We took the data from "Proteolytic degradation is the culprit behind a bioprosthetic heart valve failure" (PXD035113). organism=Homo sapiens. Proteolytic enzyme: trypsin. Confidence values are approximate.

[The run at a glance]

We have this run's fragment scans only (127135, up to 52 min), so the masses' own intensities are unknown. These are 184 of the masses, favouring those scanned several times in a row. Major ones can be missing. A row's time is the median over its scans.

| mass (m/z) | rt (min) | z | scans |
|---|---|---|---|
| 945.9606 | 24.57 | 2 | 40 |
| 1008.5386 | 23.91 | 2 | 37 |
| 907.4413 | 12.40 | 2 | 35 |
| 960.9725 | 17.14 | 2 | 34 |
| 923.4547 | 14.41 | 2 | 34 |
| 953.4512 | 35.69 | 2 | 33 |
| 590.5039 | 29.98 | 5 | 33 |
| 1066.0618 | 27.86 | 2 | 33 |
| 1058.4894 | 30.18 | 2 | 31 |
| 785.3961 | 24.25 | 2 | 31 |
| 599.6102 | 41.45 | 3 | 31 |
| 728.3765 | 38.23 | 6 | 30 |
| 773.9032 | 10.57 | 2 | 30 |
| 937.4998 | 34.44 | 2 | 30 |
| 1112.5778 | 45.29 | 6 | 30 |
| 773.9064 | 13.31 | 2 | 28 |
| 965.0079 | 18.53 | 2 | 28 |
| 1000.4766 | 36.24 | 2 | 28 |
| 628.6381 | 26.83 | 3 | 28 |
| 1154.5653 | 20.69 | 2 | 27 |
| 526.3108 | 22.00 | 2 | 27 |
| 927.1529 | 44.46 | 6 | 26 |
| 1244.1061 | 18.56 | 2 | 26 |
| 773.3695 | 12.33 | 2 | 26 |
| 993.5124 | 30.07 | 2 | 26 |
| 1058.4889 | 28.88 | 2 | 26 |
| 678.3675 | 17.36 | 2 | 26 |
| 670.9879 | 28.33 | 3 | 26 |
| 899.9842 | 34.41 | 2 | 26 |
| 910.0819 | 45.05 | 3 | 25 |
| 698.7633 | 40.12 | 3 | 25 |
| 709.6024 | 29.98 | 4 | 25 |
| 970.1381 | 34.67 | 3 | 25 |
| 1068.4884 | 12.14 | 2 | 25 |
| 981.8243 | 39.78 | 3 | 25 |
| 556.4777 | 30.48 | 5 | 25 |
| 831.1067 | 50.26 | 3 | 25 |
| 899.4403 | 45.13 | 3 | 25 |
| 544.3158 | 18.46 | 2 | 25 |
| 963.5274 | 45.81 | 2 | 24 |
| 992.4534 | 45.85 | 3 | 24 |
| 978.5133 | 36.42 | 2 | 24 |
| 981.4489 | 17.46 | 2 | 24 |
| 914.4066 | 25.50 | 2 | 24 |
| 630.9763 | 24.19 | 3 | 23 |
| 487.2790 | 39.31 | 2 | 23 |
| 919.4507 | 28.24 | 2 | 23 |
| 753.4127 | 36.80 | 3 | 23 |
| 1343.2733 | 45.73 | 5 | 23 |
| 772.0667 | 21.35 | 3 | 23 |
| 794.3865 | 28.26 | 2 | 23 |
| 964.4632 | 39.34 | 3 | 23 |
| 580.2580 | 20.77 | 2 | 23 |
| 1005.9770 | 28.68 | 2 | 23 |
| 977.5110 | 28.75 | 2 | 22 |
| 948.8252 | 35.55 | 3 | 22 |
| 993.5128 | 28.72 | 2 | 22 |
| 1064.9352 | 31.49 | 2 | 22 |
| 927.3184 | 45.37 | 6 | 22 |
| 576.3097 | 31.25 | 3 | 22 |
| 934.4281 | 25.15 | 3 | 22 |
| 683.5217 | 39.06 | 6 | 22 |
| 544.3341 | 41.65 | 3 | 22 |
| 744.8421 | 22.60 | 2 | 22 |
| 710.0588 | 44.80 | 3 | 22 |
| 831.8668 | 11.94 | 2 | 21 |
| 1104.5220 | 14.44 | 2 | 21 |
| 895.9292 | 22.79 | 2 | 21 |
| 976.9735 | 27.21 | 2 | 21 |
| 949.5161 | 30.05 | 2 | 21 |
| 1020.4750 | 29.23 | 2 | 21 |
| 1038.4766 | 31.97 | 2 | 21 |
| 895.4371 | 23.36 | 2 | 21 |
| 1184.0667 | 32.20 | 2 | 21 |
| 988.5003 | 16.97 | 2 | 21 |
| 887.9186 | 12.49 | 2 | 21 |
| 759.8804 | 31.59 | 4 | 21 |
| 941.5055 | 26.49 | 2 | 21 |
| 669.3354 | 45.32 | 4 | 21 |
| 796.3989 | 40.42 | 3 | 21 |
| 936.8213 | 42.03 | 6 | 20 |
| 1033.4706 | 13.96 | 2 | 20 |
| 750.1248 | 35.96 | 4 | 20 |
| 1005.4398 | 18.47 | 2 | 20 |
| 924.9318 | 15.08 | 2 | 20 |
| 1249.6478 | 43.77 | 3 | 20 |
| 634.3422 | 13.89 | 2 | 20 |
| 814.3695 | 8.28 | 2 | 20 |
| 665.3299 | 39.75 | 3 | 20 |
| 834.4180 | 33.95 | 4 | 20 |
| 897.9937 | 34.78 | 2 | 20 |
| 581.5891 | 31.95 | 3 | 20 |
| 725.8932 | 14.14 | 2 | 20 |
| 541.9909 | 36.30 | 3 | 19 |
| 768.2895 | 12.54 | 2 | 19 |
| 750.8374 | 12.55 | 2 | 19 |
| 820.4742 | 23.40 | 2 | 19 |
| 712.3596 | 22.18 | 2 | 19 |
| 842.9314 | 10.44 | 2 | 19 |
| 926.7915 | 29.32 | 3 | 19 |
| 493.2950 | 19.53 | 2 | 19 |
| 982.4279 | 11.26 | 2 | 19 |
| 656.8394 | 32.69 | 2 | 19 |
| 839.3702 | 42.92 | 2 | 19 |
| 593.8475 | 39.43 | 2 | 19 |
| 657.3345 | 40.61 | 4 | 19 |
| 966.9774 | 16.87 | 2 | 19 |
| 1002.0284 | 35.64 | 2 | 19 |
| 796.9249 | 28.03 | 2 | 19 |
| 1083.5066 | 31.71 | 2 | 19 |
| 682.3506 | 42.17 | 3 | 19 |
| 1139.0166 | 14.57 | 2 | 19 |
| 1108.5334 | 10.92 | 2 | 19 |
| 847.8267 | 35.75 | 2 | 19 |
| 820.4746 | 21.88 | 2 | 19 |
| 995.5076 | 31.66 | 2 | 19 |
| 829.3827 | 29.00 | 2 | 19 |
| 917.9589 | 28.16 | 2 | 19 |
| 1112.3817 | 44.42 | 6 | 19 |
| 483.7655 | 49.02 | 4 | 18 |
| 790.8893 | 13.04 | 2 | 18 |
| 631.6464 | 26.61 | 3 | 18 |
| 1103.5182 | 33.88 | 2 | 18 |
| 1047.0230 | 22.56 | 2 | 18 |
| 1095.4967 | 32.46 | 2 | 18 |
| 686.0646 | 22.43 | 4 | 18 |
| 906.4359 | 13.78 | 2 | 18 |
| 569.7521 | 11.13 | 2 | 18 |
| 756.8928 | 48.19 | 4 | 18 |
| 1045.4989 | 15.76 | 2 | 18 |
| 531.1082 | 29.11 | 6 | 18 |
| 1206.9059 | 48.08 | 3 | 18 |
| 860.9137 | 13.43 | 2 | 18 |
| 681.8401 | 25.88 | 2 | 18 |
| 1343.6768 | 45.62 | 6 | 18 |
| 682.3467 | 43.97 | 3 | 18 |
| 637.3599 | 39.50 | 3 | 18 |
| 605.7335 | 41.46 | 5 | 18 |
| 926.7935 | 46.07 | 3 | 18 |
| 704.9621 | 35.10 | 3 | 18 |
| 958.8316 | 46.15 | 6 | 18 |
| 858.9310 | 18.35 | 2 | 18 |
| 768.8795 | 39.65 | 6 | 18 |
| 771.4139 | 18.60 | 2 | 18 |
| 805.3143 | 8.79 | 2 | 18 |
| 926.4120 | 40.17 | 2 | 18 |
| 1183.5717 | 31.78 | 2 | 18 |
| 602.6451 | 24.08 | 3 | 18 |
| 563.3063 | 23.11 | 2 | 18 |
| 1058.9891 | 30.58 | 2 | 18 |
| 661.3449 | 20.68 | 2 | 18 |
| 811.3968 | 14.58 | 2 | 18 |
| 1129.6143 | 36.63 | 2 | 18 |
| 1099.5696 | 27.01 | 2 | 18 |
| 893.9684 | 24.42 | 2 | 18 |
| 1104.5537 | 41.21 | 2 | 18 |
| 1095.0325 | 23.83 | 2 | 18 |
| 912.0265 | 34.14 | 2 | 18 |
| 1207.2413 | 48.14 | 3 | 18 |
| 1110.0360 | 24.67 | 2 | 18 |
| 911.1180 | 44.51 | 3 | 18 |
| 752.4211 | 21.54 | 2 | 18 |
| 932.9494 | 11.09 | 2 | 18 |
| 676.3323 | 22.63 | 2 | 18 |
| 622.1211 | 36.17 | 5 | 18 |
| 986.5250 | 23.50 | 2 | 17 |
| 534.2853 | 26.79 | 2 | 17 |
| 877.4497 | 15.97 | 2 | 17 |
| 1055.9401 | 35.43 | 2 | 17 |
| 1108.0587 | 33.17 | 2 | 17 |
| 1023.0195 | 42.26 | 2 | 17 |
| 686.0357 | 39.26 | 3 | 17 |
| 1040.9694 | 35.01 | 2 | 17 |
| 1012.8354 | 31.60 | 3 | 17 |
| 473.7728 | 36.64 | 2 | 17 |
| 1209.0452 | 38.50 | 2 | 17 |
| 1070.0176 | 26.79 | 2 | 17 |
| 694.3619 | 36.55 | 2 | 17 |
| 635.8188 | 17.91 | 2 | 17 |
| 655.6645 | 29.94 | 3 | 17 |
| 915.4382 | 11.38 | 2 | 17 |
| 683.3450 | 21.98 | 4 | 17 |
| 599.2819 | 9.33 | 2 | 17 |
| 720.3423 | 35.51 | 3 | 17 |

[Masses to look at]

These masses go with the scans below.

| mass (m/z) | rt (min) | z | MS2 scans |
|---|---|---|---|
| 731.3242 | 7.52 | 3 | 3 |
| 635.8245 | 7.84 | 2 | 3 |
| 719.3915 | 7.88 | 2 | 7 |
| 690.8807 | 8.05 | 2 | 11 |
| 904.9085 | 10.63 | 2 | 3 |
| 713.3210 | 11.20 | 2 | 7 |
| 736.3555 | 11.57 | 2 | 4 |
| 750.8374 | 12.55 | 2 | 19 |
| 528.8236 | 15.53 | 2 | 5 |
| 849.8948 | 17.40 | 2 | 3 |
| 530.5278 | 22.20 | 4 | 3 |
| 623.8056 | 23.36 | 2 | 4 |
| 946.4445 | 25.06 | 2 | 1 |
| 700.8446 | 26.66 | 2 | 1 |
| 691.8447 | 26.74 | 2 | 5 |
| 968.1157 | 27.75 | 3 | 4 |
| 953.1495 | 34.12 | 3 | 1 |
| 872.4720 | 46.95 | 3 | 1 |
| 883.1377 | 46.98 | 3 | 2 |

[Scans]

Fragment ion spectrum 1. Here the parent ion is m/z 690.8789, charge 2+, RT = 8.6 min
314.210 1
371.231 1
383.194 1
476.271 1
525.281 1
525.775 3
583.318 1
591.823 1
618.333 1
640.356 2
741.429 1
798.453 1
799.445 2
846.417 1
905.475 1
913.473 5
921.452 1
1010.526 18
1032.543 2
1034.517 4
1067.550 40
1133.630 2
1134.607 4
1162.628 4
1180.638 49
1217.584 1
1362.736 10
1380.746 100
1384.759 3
Peak identities: 476.271 (y4), 741.429 (y6), 798.453 (y7), 913.473 (y8), 1010.526 (y9), 1067.550 (y10), 1180.638 (y11), 640.356 (y12++), 314.210 (b3), 371.231 (b4), 583.318 (b6), 905.475 (b9), 1034.517 (b10), 525.281 (y10-H2O++), 1162.628 (y11-H2O), 1380.746 (p), 383.194 (internal-IGPD)
Candidate: TVIGPDGHKEVTK
Match confidence: 0.99
Not ruled out: -

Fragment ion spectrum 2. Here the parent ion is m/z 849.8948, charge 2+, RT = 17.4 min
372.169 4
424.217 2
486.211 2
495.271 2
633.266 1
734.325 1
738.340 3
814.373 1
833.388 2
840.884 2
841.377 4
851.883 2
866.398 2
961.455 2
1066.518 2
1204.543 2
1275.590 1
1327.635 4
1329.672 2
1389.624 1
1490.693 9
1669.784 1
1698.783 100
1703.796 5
Peak identities: 424.217 (y3), 738.340 (y6), 866.398 (y7), 1066.518 (y9), 1327.635 (y12), 1490.693 (y13), 814.373 (y14++), 372.169 (b3), 486.211 (b5), 633.266 (b6), 734.325 (b7), 833.388 (b8), 961.455 (b9), 1204.543 (b11), 1275.590 (b12), 1389.624 (b13), 840.884 (p-H2O++), 841.377 (p-NH3++), 1698.783 (p)
Candidate: AHYGGFTVQNEANKY
Match confidence: 0.99
Not ruled out: -

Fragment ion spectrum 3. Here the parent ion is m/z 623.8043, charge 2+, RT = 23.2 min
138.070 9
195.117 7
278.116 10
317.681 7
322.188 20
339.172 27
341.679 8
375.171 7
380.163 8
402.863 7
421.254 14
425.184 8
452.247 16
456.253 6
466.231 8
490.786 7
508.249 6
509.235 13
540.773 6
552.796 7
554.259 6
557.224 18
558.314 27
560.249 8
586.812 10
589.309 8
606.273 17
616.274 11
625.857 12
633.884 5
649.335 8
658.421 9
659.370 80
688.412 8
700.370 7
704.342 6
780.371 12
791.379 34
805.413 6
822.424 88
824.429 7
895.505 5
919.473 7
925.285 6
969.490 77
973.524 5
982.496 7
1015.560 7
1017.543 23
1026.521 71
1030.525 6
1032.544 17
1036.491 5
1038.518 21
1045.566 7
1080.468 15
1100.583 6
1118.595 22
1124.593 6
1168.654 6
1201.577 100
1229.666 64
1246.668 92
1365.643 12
Peak identities: 322.188 (y2), 421.254 (y3), 558.314 (y4), 659.370 (y5), 822.424 (y6), 969.490 (y7), 1026.521 (y8), 278.116 (b2), 425.184 (b3), 805.413 (y6-NH3)
Candidate: (+57.02)-YGFYTHVFR
Match confidence: 0.85
Not ruled out: another sequence or form (prob. 0.15)

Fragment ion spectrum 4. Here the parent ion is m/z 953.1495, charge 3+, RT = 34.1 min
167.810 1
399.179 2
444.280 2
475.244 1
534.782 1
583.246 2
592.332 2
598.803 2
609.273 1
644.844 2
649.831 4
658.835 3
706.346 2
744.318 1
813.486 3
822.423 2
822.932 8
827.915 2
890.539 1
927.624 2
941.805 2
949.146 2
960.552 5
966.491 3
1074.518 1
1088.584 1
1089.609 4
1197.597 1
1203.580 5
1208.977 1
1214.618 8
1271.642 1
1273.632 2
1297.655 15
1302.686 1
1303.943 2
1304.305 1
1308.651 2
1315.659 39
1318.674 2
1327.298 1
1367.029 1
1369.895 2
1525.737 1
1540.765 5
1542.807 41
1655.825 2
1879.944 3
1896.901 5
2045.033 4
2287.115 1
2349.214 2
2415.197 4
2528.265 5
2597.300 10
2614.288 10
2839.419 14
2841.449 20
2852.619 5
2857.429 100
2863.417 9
Peak identities: 444.280 (y4), 813.486 (y7), 960.552 (y8), 1089.609 (y9), 1542.807 (y13), 822.423 (y14++), 399.179 (b3), 706.346 (b6), 966.491 (b8), 1214.618 (b10), 1315.659 (b11), 1540.765 (b13), 827.915 (b14++), 2614.288 (b22), 1525.737 (y13-NH3), 475.244 (b8-NH3++), 1197.597 (b10-NH3), 598.803 (b10-H2O++), 1297.655 (b11-H2O), 649.831 (b11-NH3++), 2597.300 (b22-NH3), 583.246 (internal-PQNNE)
Candidate: FNHLGHIFTFTPQNNEFQLQLSPK
Match confidence: 0.99
Not ruled out: -

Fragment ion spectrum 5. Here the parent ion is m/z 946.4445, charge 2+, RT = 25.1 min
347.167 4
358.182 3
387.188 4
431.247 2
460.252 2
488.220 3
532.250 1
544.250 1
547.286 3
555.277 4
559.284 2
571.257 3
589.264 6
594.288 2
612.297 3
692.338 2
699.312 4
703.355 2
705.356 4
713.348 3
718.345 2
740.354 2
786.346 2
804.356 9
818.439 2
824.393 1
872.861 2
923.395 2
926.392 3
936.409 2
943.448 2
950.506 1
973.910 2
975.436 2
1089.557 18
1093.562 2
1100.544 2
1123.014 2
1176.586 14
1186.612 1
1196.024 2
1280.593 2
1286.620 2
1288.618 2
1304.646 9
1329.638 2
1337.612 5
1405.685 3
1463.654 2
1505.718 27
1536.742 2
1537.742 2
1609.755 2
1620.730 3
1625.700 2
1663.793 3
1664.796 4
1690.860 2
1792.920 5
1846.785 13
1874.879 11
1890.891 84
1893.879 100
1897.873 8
Peak identities: 559.284 (y5), 1280.593 (y11), 1337.612 (y12), 1620.730 (y15), 387.188 (b4), 555.277 (b6), 612.297 (b7), 594.288 (b7-H2O)
Candidate: TGLDPAGPNFEYAEAPSR
Match confidence: 0.90
Not ruled out: -

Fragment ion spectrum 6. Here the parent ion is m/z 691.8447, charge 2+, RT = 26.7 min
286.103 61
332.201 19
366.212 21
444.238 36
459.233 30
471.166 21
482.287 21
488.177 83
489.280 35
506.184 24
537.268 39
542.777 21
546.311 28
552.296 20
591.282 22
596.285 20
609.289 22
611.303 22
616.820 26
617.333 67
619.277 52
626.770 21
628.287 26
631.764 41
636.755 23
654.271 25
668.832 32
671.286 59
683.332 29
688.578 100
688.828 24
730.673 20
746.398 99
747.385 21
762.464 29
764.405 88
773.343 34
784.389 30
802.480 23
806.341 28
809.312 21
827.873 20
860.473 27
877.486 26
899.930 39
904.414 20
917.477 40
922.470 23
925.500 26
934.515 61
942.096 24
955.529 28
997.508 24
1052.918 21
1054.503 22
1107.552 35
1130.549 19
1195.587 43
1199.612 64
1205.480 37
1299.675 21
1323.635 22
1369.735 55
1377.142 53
Peak identities: 489.280 (y4), 617.333 (y5), 764.405 (y6), 877.486 (y7), 934.515 (y8), 286.103 (b3), 506.184 (b5), 619.277 (b6), 746.398 (y6-H2O), 747.385 (y6-NH3), 860.473 (y7-NH3), 917.477 (y8-NH3), 1195.587 (y10-NH3), 488.177 (b5-H2O), 683.332 (p-NH3++)
Candidate: ST(-18.01)DYGIFQINSR
Match confidence: 0.40
Not ruled out: S(-18.01)TDYGIFQINSR (prob. 0.25); STD(-18.01)YGIFQINSR (prob. 0.25)
Too few site-determining ions to place the modification firmly.

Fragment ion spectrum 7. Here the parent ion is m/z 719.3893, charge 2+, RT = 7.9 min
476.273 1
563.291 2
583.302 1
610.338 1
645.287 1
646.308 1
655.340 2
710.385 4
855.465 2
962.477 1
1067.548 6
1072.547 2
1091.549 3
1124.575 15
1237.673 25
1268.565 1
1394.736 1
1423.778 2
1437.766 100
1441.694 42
Peak identities: 476.273 (y4), 855.465 (y7), 1067.548 (y9), 1124.575 (y10), 1237.673 (y11), 583.302 (b6), 1091.549 (b10), 710.385 (p-H2O++), 1437.766 (p)
Candidate: TVIGPDGH(+57.02)KEVTK
Match confidence: 0.45
Not ruled out: TVIGPDGHK(+57.02)EVTK (prob. 0.25); another sequence or form (prob. 0.30)
Too few site-determining ions to place the modification firmly.

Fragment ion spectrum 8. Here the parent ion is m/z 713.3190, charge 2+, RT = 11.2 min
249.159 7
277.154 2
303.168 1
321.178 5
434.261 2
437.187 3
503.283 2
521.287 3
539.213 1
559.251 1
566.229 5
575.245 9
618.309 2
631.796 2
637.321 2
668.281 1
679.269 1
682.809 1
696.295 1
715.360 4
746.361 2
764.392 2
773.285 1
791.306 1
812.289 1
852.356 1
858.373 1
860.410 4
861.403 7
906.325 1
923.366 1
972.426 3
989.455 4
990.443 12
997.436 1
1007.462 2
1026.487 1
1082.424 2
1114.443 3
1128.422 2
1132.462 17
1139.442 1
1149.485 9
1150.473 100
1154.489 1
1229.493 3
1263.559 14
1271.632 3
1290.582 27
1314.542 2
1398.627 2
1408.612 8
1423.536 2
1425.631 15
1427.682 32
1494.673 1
Peak identities: 321.178 (y3), 434.261 (y4), 503.283 (y5), 618.309 (y6), 746.361 (y7), 860.410 (y8), 989.455 (y9), 1149.485 (y10), 575.245 (y10++), 631.796 (y11++), 277.154 (b2), 437.187 (b3), 566.229 (b4), 923.366 (b7), 303.168 (y3-H2O), 972.426 (y9-NH3), 1132.462 (y10-NH3), 791.306 (b6-NH3), 906.325 (b7-NH3), 249.159 (a2), 1425.631 (p)
Candidate: YIC(+57.02)ENQDS(-18.01)ISSK
Match confidence: 0.80
Not ruled out: YIC(+57.02)ENQD(-18.01)SISSK (prob. 0.10)
Too few site-determining ions to place the modification firmly.

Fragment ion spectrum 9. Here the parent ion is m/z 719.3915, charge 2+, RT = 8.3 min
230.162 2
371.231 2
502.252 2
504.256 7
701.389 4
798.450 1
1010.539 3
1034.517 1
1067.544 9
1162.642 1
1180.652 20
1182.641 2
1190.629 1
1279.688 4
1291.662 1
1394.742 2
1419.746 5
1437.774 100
Compared with scan 1, the neutral mass is about 57.03 Da heavier. Recurring here: that scan's y7, y9, y10 and y11. Shifted by that mass: scan 1's b3 to 371.231.
Peak identities: 798.450 (y7), 1010.539 (y9), 1067.544 (y10), 1180.652 (y11), 1279.688 (y12), 371.231 (b3), 1190.629 (b11), 1291.662 (b12), 1162.642 (y11-H2O), 1437.774 (p)
Candidate: (+57.02)-TVIGPDGHKEVTK
Match confidence: 0.85
Not ruled out: another sequence or form (prob. 0.15)

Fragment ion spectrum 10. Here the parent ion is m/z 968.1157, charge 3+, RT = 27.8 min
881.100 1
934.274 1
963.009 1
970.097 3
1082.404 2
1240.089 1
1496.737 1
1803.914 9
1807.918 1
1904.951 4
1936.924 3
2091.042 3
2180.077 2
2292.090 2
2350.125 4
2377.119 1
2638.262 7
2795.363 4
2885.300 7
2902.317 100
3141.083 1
Peak identities: 1496.737 (y13), 1803.914 (y16), 1904.951 (y17), 2091.042 (y18), 2350.125 (y21), 2638.262 (y23), 1082.404 (b9-NH3), 2902.317 (p)
Candidate: YTC(+57.02)QGN(+0.98)SWTPPISNSLTC(+57.02)EKDTLTK
Match confidence: 0.65
Not ruled out: YTC(+57.02)QGNSWTPPISNSLTC(+57.02)EKDTLTK via the M+1 peak (prob. 0.10); YTC(+57.02)Q(+0.98)GNSWTPPISNSLTC(+57.02)EKDTLTK (prob. 0.10)

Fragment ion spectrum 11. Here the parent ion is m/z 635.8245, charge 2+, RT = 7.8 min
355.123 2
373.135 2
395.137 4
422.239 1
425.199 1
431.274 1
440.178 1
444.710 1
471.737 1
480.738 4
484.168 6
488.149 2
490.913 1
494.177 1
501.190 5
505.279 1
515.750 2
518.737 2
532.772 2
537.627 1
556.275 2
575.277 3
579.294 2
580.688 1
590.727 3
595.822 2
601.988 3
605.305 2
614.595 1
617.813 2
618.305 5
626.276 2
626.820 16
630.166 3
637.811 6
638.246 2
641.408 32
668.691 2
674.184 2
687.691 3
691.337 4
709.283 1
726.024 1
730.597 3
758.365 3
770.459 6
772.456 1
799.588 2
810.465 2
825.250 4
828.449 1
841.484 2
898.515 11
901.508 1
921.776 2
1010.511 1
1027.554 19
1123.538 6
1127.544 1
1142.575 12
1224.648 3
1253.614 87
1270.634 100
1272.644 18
Peak identities: 770.459 (y7), 898.515 (y8), 1027.554 (y9), 373.135 (b3), 501.190 (b4), 1010.511 (y9-NH3), 505.279 (y9-H2O++), 355.123 (b3-H2O), 484.168 (b4-NH3), 626.820 (p-H2O++), 1270.634 (p)
Candidate: ENEQSPRVSPK
Match confidence: 0.90
Not ruled out: -

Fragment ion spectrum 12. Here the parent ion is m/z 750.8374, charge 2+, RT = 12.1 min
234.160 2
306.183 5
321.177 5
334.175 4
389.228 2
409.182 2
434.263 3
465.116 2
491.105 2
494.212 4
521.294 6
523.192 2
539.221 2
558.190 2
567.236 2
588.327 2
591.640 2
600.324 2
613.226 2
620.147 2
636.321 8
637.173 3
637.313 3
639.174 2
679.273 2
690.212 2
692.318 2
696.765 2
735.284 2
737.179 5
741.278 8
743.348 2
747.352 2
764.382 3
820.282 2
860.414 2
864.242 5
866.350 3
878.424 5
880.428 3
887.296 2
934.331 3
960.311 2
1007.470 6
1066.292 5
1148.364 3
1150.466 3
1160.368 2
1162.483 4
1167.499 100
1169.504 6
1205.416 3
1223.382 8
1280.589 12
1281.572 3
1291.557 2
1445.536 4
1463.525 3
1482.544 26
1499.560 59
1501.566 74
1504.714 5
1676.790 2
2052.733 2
Peak identities: 321.177 (y3), 434.263 (y4), 521.294 (y5), 636.321 (y6), 764.382 (y7), 878.424 (y8), 1007.470 (y9), 1167.499 (y10), 1280.589 (y11), 334.175 (b2), 494.212 (b3), 747.352 (y7-NH3), 860.414 (y8-H2O), 1150.466 (y10-NH3), 1162.483 (b9-H2O), 306.183 (a2)
Candidate: (+57.02)-YIC(+57.02)ENQDSISSK
Match confidence: 0.85
Not ruled out: another sequence or form (prob. 0.15)

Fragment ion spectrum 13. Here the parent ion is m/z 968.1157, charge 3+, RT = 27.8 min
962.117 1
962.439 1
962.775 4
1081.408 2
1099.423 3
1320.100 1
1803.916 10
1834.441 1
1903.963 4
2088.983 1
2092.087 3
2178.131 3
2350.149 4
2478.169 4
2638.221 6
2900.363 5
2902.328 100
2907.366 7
Peak identities: 1803.916 (y16), 2350.149 (y21), 2478.169 (y22), 2638.221 (y23), 1099.423 (b9), 1081.408 (b9-H2O), 962.117 (p-H2O+++), 962.439 (p-NH3+++), 2902.328 (p), 962.775 (p-NH3+++ M+1)
Candidate: YTC(+57.02)QGN(+0.98)SWTPPISNSLTC(+57.02)EKDTLTK
Match confidence: 0.45
Not ruled out: YTC(+57.02)Q(+0.98)GNSWTPPISNSLTC(+57.02)EKDTLTK (prob. 0.10); another sequence or form (prob. 0.45)
Too few site-determining ions to place the modification firmly.

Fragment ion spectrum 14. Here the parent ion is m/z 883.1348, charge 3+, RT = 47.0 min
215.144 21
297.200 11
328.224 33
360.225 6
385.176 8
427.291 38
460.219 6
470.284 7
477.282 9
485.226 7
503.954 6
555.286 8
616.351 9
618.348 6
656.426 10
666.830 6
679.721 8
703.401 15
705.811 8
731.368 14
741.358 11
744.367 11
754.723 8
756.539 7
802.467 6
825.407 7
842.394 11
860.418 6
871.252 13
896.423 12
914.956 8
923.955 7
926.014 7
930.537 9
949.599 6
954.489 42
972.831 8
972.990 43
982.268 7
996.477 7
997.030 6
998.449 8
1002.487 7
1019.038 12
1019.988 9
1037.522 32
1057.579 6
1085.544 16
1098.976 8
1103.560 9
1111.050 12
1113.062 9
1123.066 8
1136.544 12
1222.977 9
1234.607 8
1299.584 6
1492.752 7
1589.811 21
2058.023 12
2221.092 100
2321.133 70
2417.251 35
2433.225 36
Peak identities: 1085.544 (y8), 1492.752 (y11), 1589.811 (y12), 972.990 (y15++), 1037.522 (y16++), 2221.092 (y17), 1111.050 (y17++), 2433.225 (y19), 328.224 (b3), 427.291 (b4), 703.401 (b6), 802.467 (b7), 930.537 (b8), 485.226 (y7-NH3++), 914.956 (y14-NH3++), 360.225 (internal-LVF)
Candidate: TLLVFEVQQPFLFVLW(+31.99)DQQHK
Match confidence: 0.40
Not ruled out: another sequence or form (prob. 0.60)

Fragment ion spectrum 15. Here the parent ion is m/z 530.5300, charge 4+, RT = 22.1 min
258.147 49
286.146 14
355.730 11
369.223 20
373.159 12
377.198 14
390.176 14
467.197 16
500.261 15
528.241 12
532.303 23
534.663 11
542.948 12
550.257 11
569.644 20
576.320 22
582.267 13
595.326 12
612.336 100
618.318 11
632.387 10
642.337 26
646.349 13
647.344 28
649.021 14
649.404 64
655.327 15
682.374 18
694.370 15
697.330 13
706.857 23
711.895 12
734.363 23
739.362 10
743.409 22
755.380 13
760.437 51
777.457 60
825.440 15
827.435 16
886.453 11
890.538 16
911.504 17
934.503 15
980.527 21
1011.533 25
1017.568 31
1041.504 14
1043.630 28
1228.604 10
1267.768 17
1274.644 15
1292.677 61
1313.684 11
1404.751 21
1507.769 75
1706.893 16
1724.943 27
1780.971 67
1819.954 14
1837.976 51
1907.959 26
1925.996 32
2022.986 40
Peak identities: 369.223 (y3), 980.527 (y8), 711.895 (y12++), 1780.971 (y16), 1837.976 (y17), 642.337 (y18+++), 1011.533 (y19++), 550.257 (b7), 697.330 (b8), 1507.769 (b15), 595.326 (y5-NH3), 1292.677 (y11-NH3), 646.349 (y11-H2O++), 1404.751 (y12-H2O), 1706.893 (y15-NH3), 1819.954 (y17-H2O), 1907.959 (y18-NH3)
Candidate: PPSGGPGFLSIERPDSRPPR
Match confidence: 0.80
Not ruled out: another sequence or form (prob. 0.20)

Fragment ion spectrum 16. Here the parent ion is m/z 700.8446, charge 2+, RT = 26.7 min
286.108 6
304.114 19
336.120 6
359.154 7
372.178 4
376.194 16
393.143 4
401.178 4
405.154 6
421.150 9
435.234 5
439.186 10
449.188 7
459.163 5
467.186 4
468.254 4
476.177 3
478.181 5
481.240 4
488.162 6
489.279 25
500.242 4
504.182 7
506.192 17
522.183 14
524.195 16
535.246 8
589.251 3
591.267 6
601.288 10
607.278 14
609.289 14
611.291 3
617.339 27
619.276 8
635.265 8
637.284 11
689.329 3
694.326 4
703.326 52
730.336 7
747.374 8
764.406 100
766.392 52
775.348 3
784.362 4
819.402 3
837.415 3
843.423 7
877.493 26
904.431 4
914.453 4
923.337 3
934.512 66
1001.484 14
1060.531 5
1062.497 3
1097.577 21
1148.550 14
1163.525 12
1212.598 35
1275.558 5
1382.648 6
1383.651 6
Peak identities: 376.194 (y3), 489.279 (y4), 617.339 (y5), 764.406 (y6), 877.493 (y7), 934.512 (y8), 1097.577 (y9), 1212.598 (y10), 304.114 (b3), 524.195 (b5), 637.284 (b6), 784.362 (b7), 747.374 (y6-NH3), 286.108 (b3-H2O), 506.192 (b5-H2O), 619.276 (b6-H2O), 609.289 (a6), 336.120 (internal-DYG)
Candidate: STDYGIFQINSR
Match confidence: 0.99
Not ruled out: -
Looks chimeric with: YGGDEIPFSPYR, charge 2, m/z 700.83; its peaks: 393.143 (b4), 435.234 (y3), 522.183 (b5), 635.265 (b6), 766.392 (y6)

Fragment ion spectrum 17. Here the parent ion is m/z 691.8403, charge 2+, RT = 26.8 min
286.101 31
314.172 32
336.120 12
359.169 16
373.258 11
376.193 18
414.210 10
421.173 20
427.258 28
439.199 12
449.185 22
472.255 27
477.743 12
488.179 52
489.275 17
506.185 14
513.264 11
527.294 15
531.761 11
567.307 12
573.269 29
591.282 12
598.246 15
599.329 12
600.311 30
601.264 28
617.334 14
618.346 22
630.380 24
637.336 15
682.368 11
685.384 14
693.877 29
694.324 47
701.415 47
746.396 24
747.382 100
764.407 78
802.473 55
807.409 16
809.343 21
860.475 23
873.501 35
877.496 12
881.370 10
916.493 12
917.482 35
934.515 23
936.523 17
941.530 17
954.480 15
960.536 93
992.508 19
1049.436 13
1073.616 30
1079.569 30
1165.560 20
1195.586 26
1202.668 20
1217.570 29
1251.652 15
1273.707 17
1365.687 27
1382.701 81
Peak identities: 376.193 (y3), 489.275 (y4), 617.334 (y5), 764.407 (y6), 877.496 (y7), 934.515 (y8), 286.101 (b3), 506.185 (b5), 359.169 (y3-NH3), 472.255 (y4-NH3), 599.329 (y5-H2O), 600.311 (y5-NH3), 746.396 (y6-H2O), 747.382 (y6-NH3), 860.475 (y7-NH3), 916.493 (y8-H2O), 917.482 (y8-NH3), 1079.569 (y9-H2O), 1195.586 (y10-NH3), 488.179 (b5-H2O), 601.264 (b6-H2O), 336.120 (internal-DYG)
Candidate: ST(-18.01)DYGIFQINSR
Match confidence: 0.35
Not ruled out: S(-18.01)TDYGIFQINSR (prob. 0.25); STD(-18.01)YGIFQINSR (prob. 0.20); another sequence or form (prob. 0.20)
Too few site-determining ions to place the modification firmly.

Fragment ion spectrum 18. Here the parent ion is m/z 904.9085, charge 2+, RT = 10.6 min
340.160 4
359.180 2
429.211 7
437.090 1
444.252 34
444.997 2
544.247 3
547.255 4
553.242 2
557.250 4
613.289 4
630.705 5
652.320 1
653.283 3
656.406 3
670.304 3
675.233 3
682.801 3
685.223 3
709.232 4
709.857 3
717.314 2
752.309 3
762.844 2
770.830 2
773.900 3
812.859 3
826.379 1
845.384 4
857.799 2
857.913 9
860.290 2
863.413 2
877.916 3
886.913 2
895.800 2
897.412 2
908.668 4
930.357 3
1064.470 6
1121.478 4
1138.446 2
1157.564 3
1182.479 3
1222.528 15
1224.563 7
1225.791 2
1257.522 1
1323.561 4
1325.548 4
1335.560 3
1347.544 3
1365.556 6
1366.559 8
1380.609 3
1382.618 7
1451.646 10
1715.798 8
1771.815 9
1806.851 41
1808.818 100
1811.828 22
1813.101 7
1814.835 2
Peak identities: 444.252 (y4), 1064.470 (y10), 1121.478 (y11), 1222.528 (y12), 1323.561 (y13), 1380.609 (y14), 1451.646 (y15), 429.211 (b5), 1365.556 (b15), 845.384 (y7-H2O), 653.283 (y13-H2O++), 717.314 (y15-H2O++), 340.160 (b4-H2O), 670.304 (b8-H2O), 1347.544 (b15-H2O), 1808.818 (p), 1366.559 (b15 M+1)
Candidate: ANTAAGTTGGGSC(+57.02)C(+57.02)VPTAR
Match confidence: 0.90
Not ruled out: -

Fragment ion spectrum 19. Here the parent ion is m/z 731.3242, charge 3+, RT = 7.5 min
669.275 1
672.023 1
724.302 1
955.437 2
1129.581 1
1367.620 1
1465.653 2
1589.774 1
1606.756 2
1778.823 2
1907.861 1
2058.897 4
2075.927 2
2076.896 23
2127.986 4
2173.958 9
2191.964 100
Peak identities: 1129.581 (y11), 1606.756 (y16), 1778.823 (y18), 1907.861 (y19), 2076.896 (b20), 724.302 (b13-H2O++), 2058.897 (b20-H2O), 2191.964 (p)
Candidate: M(+15.99)HEGDEGPGHHHKPGLGEGTP
Match confidence: 0.90
Not ruled out: -

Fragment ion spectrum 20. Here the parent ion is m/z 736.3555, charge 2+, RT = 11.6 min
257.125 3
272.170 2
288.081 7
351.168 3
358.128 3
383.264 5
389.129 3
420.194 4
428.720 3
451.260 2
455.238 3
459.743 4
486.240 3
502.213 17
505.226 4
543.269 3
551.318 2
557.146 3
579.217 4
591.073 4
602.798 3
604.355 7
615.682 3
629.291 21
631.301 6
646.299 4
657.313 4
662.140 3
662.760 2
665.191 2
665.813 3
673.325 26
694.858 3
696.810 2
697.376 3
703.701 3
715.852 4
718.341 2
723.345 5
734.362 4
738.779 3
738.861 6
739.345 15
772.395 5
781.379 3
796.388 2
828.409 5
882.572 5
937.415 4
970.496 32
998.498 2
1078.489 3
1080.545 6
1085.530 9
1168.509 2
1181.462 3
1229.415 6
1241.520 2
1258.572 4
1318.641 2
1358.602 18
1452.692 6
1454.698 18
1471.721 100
Peak identities: 272.170 (y2), 673.325 (y6), 772.395 (y7), 970.496 (y9), 1085.530 (y10), 543.269 (y10++), 629.291 (y12++), 1358.602 (y13), 502.213 (b5), 428.720 (y8-NH3++), 781.379 (b8-H2O), 288.081 (internal-DGD), 389.129 (internal-TDGD)
Candidate: LTDGDPTVGETNPR
Match confidence: 0.99
Not ruled out: -

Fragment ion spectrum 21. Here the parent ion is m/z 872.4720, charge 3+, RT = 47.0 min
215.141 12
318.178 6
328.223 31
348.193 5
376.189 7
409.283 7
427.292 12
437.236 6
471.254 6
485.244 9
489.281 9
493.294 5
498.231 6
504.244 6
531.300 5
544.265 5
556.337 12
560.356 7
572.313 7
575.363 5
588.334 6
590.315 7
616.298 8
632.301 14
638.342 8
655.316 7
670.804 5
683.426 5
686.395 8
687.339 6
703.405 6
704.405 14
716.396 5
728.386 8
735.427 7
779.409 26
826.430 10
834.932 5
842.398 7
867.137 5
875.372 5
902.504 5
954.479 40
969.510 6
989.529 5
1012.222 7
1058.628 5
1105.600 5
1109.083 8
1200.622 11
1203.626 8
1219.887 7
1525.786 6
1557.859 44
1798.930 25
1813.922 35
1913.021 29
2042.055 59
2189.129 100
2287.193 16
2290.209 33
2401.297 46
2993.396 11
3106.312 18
Peak identities: 655.316 (y5), 954.479 (y7), 1200.622 (y9), 779.409 (y12++), 1813.922 (y14), 1913.021 (y15), 2042.055 (y16), 2189.129 (y17), 2401.297 (y19), 215.141 (b2), 328.223 (b3), 427.292 (b4), 703.405 (b6), 834.932 (y13-NH3++), 409.283 (b4-H2O), 376.189 (internal-VFE), 504.244 (internal-FEVQ)
Candidate: TLLVFEVQQPFLFVLWDQQHK
Match confidence: 0.99
Not ruled out: -

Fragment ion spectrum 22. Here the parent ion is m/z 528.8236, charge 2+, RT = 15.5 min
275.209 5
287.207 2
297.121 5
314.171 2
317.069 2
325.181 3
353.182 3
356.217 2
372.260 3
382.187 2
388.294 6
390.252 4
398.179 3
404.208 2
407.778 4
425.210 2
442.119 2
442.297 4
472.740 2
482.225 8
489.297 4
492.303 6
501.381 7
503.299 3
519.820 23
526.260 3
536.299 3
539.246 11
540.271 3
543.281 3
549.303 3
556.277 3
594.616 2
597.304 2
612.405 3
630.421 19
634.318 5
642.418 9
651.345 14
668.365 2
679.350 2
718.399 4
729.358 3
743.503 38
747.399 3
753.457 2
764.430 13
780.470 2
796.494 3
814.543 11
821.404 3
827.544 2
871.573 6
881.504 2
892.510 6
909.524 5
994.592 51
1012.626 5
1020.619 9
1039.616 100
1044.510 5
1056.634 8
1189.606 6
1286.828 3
Peak identities: 275.209 (y2), 388.294 (y3), 501.381 (y4), 630.421 (y5), 796.494 (y7-H2O), 651.345 (b6-H2O), 764.430 (b7-H2O), 892.510 (b8-H2O), 519.820 (p-H2O++), 1056.634 (p)
Candidate: LEPSQ(+0.98)LLKK
Match confidence: 0.30
Not ruled out: LEPSQLLKK via the M+1 peak (prob. 0.10); another sequence or form (prob. 0.60)
Deamidation and a 13C precursor both add about 1 Da.

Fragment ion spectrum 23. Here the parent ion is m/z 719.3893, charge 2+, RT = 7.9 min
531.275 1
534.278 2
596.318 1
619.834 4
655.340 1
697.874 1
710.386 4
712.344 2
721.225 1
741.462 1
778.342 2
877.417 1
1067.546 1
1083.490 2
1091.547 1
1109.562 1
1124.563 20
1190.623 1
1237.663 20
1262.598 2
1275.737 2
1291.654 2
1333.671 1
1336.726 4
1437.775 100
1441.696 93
Peak identities: 1067.546 (y9), 534.278 (y9++), 1124.563 (y10), 1237.663 (y11), 1336.726 (y12), 1091.547 (b10), 1190.623 (b11), 1291.654 (b12), 710.386 (p-H2O++), 1437.775 (p)
Candidate: TVIGPDGH(+57.02)KEVTK
Match confidence: 0.30
Not ruled out: TVIGPDGHK(+57.02)EVTK (prob. 0.15); TVIGPD(+57.02)GHKEVTK (prob. 0.15); TVIGPDGHKE(+57.02)VTK (prob. 0.10); another sequence or form (prob. 0.30)
Too few site-determining ions to place the modification firmly.

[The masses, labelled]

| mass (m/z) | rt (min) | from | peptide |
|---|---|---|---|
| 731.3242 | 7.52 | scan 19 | M(+15.99)HEGDEGPGHHHKPGLGEGTP |
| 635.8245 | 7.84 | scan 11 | ENEQSPRVSPK |
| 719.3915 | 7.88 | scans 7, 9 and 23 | (+57.02)-TVIGPDGHKEVTK |
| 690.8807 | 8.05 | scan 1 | TVIGPDGHKEVTK |
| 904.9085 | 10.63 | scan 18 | ANTAAGTTGGGSC(+57.02)C(+57.02)VPTAR |
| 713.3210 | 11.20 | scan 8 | YIC(+57.02)ENQDS(-18.01)ISSK (site uncertain) |
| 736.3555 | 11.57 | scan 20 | LTDGDPTVGETNPR |
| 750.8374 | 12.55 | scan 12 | (+57.02)-YIC(+57.02)ENQDSISSK |
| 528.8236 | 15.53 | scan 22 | LEPSQ(+0.98)LLKK (only a guess) |
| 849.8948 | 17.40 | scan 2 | AHYGGFTVQNEANKY |
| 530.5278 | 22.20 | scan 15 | PPSGGPGFLSIERPDSRPPR (uncertain) |
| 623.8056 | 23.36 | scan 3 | (+57.02)-YGFYTHVFR |
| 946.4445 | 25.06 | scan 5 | TGLDPAGPNFEYAEAPSR |
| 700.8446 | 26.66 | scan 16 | STDYGIFQINSR |
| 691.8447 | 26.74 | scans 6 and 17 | ST(-18.01)DYGIFQINSR (site uncertain) |
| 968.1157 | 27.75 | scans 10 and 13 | YTC(+57.02)QGN(+0.98)SWTPPISNSLTC(+57.02)EKDTLTK (modification uncertain) |
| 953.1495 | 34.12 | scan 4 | FNHLGHIFTFTPQNNEFQLQLSPK |
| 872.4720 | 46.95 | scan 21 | TLLVFEVQQPFLFVLWDQQHK |
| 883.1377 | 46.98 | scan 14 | TLLVFEVQQPFLFVLW(+31.99)DQQHK (only a guess) |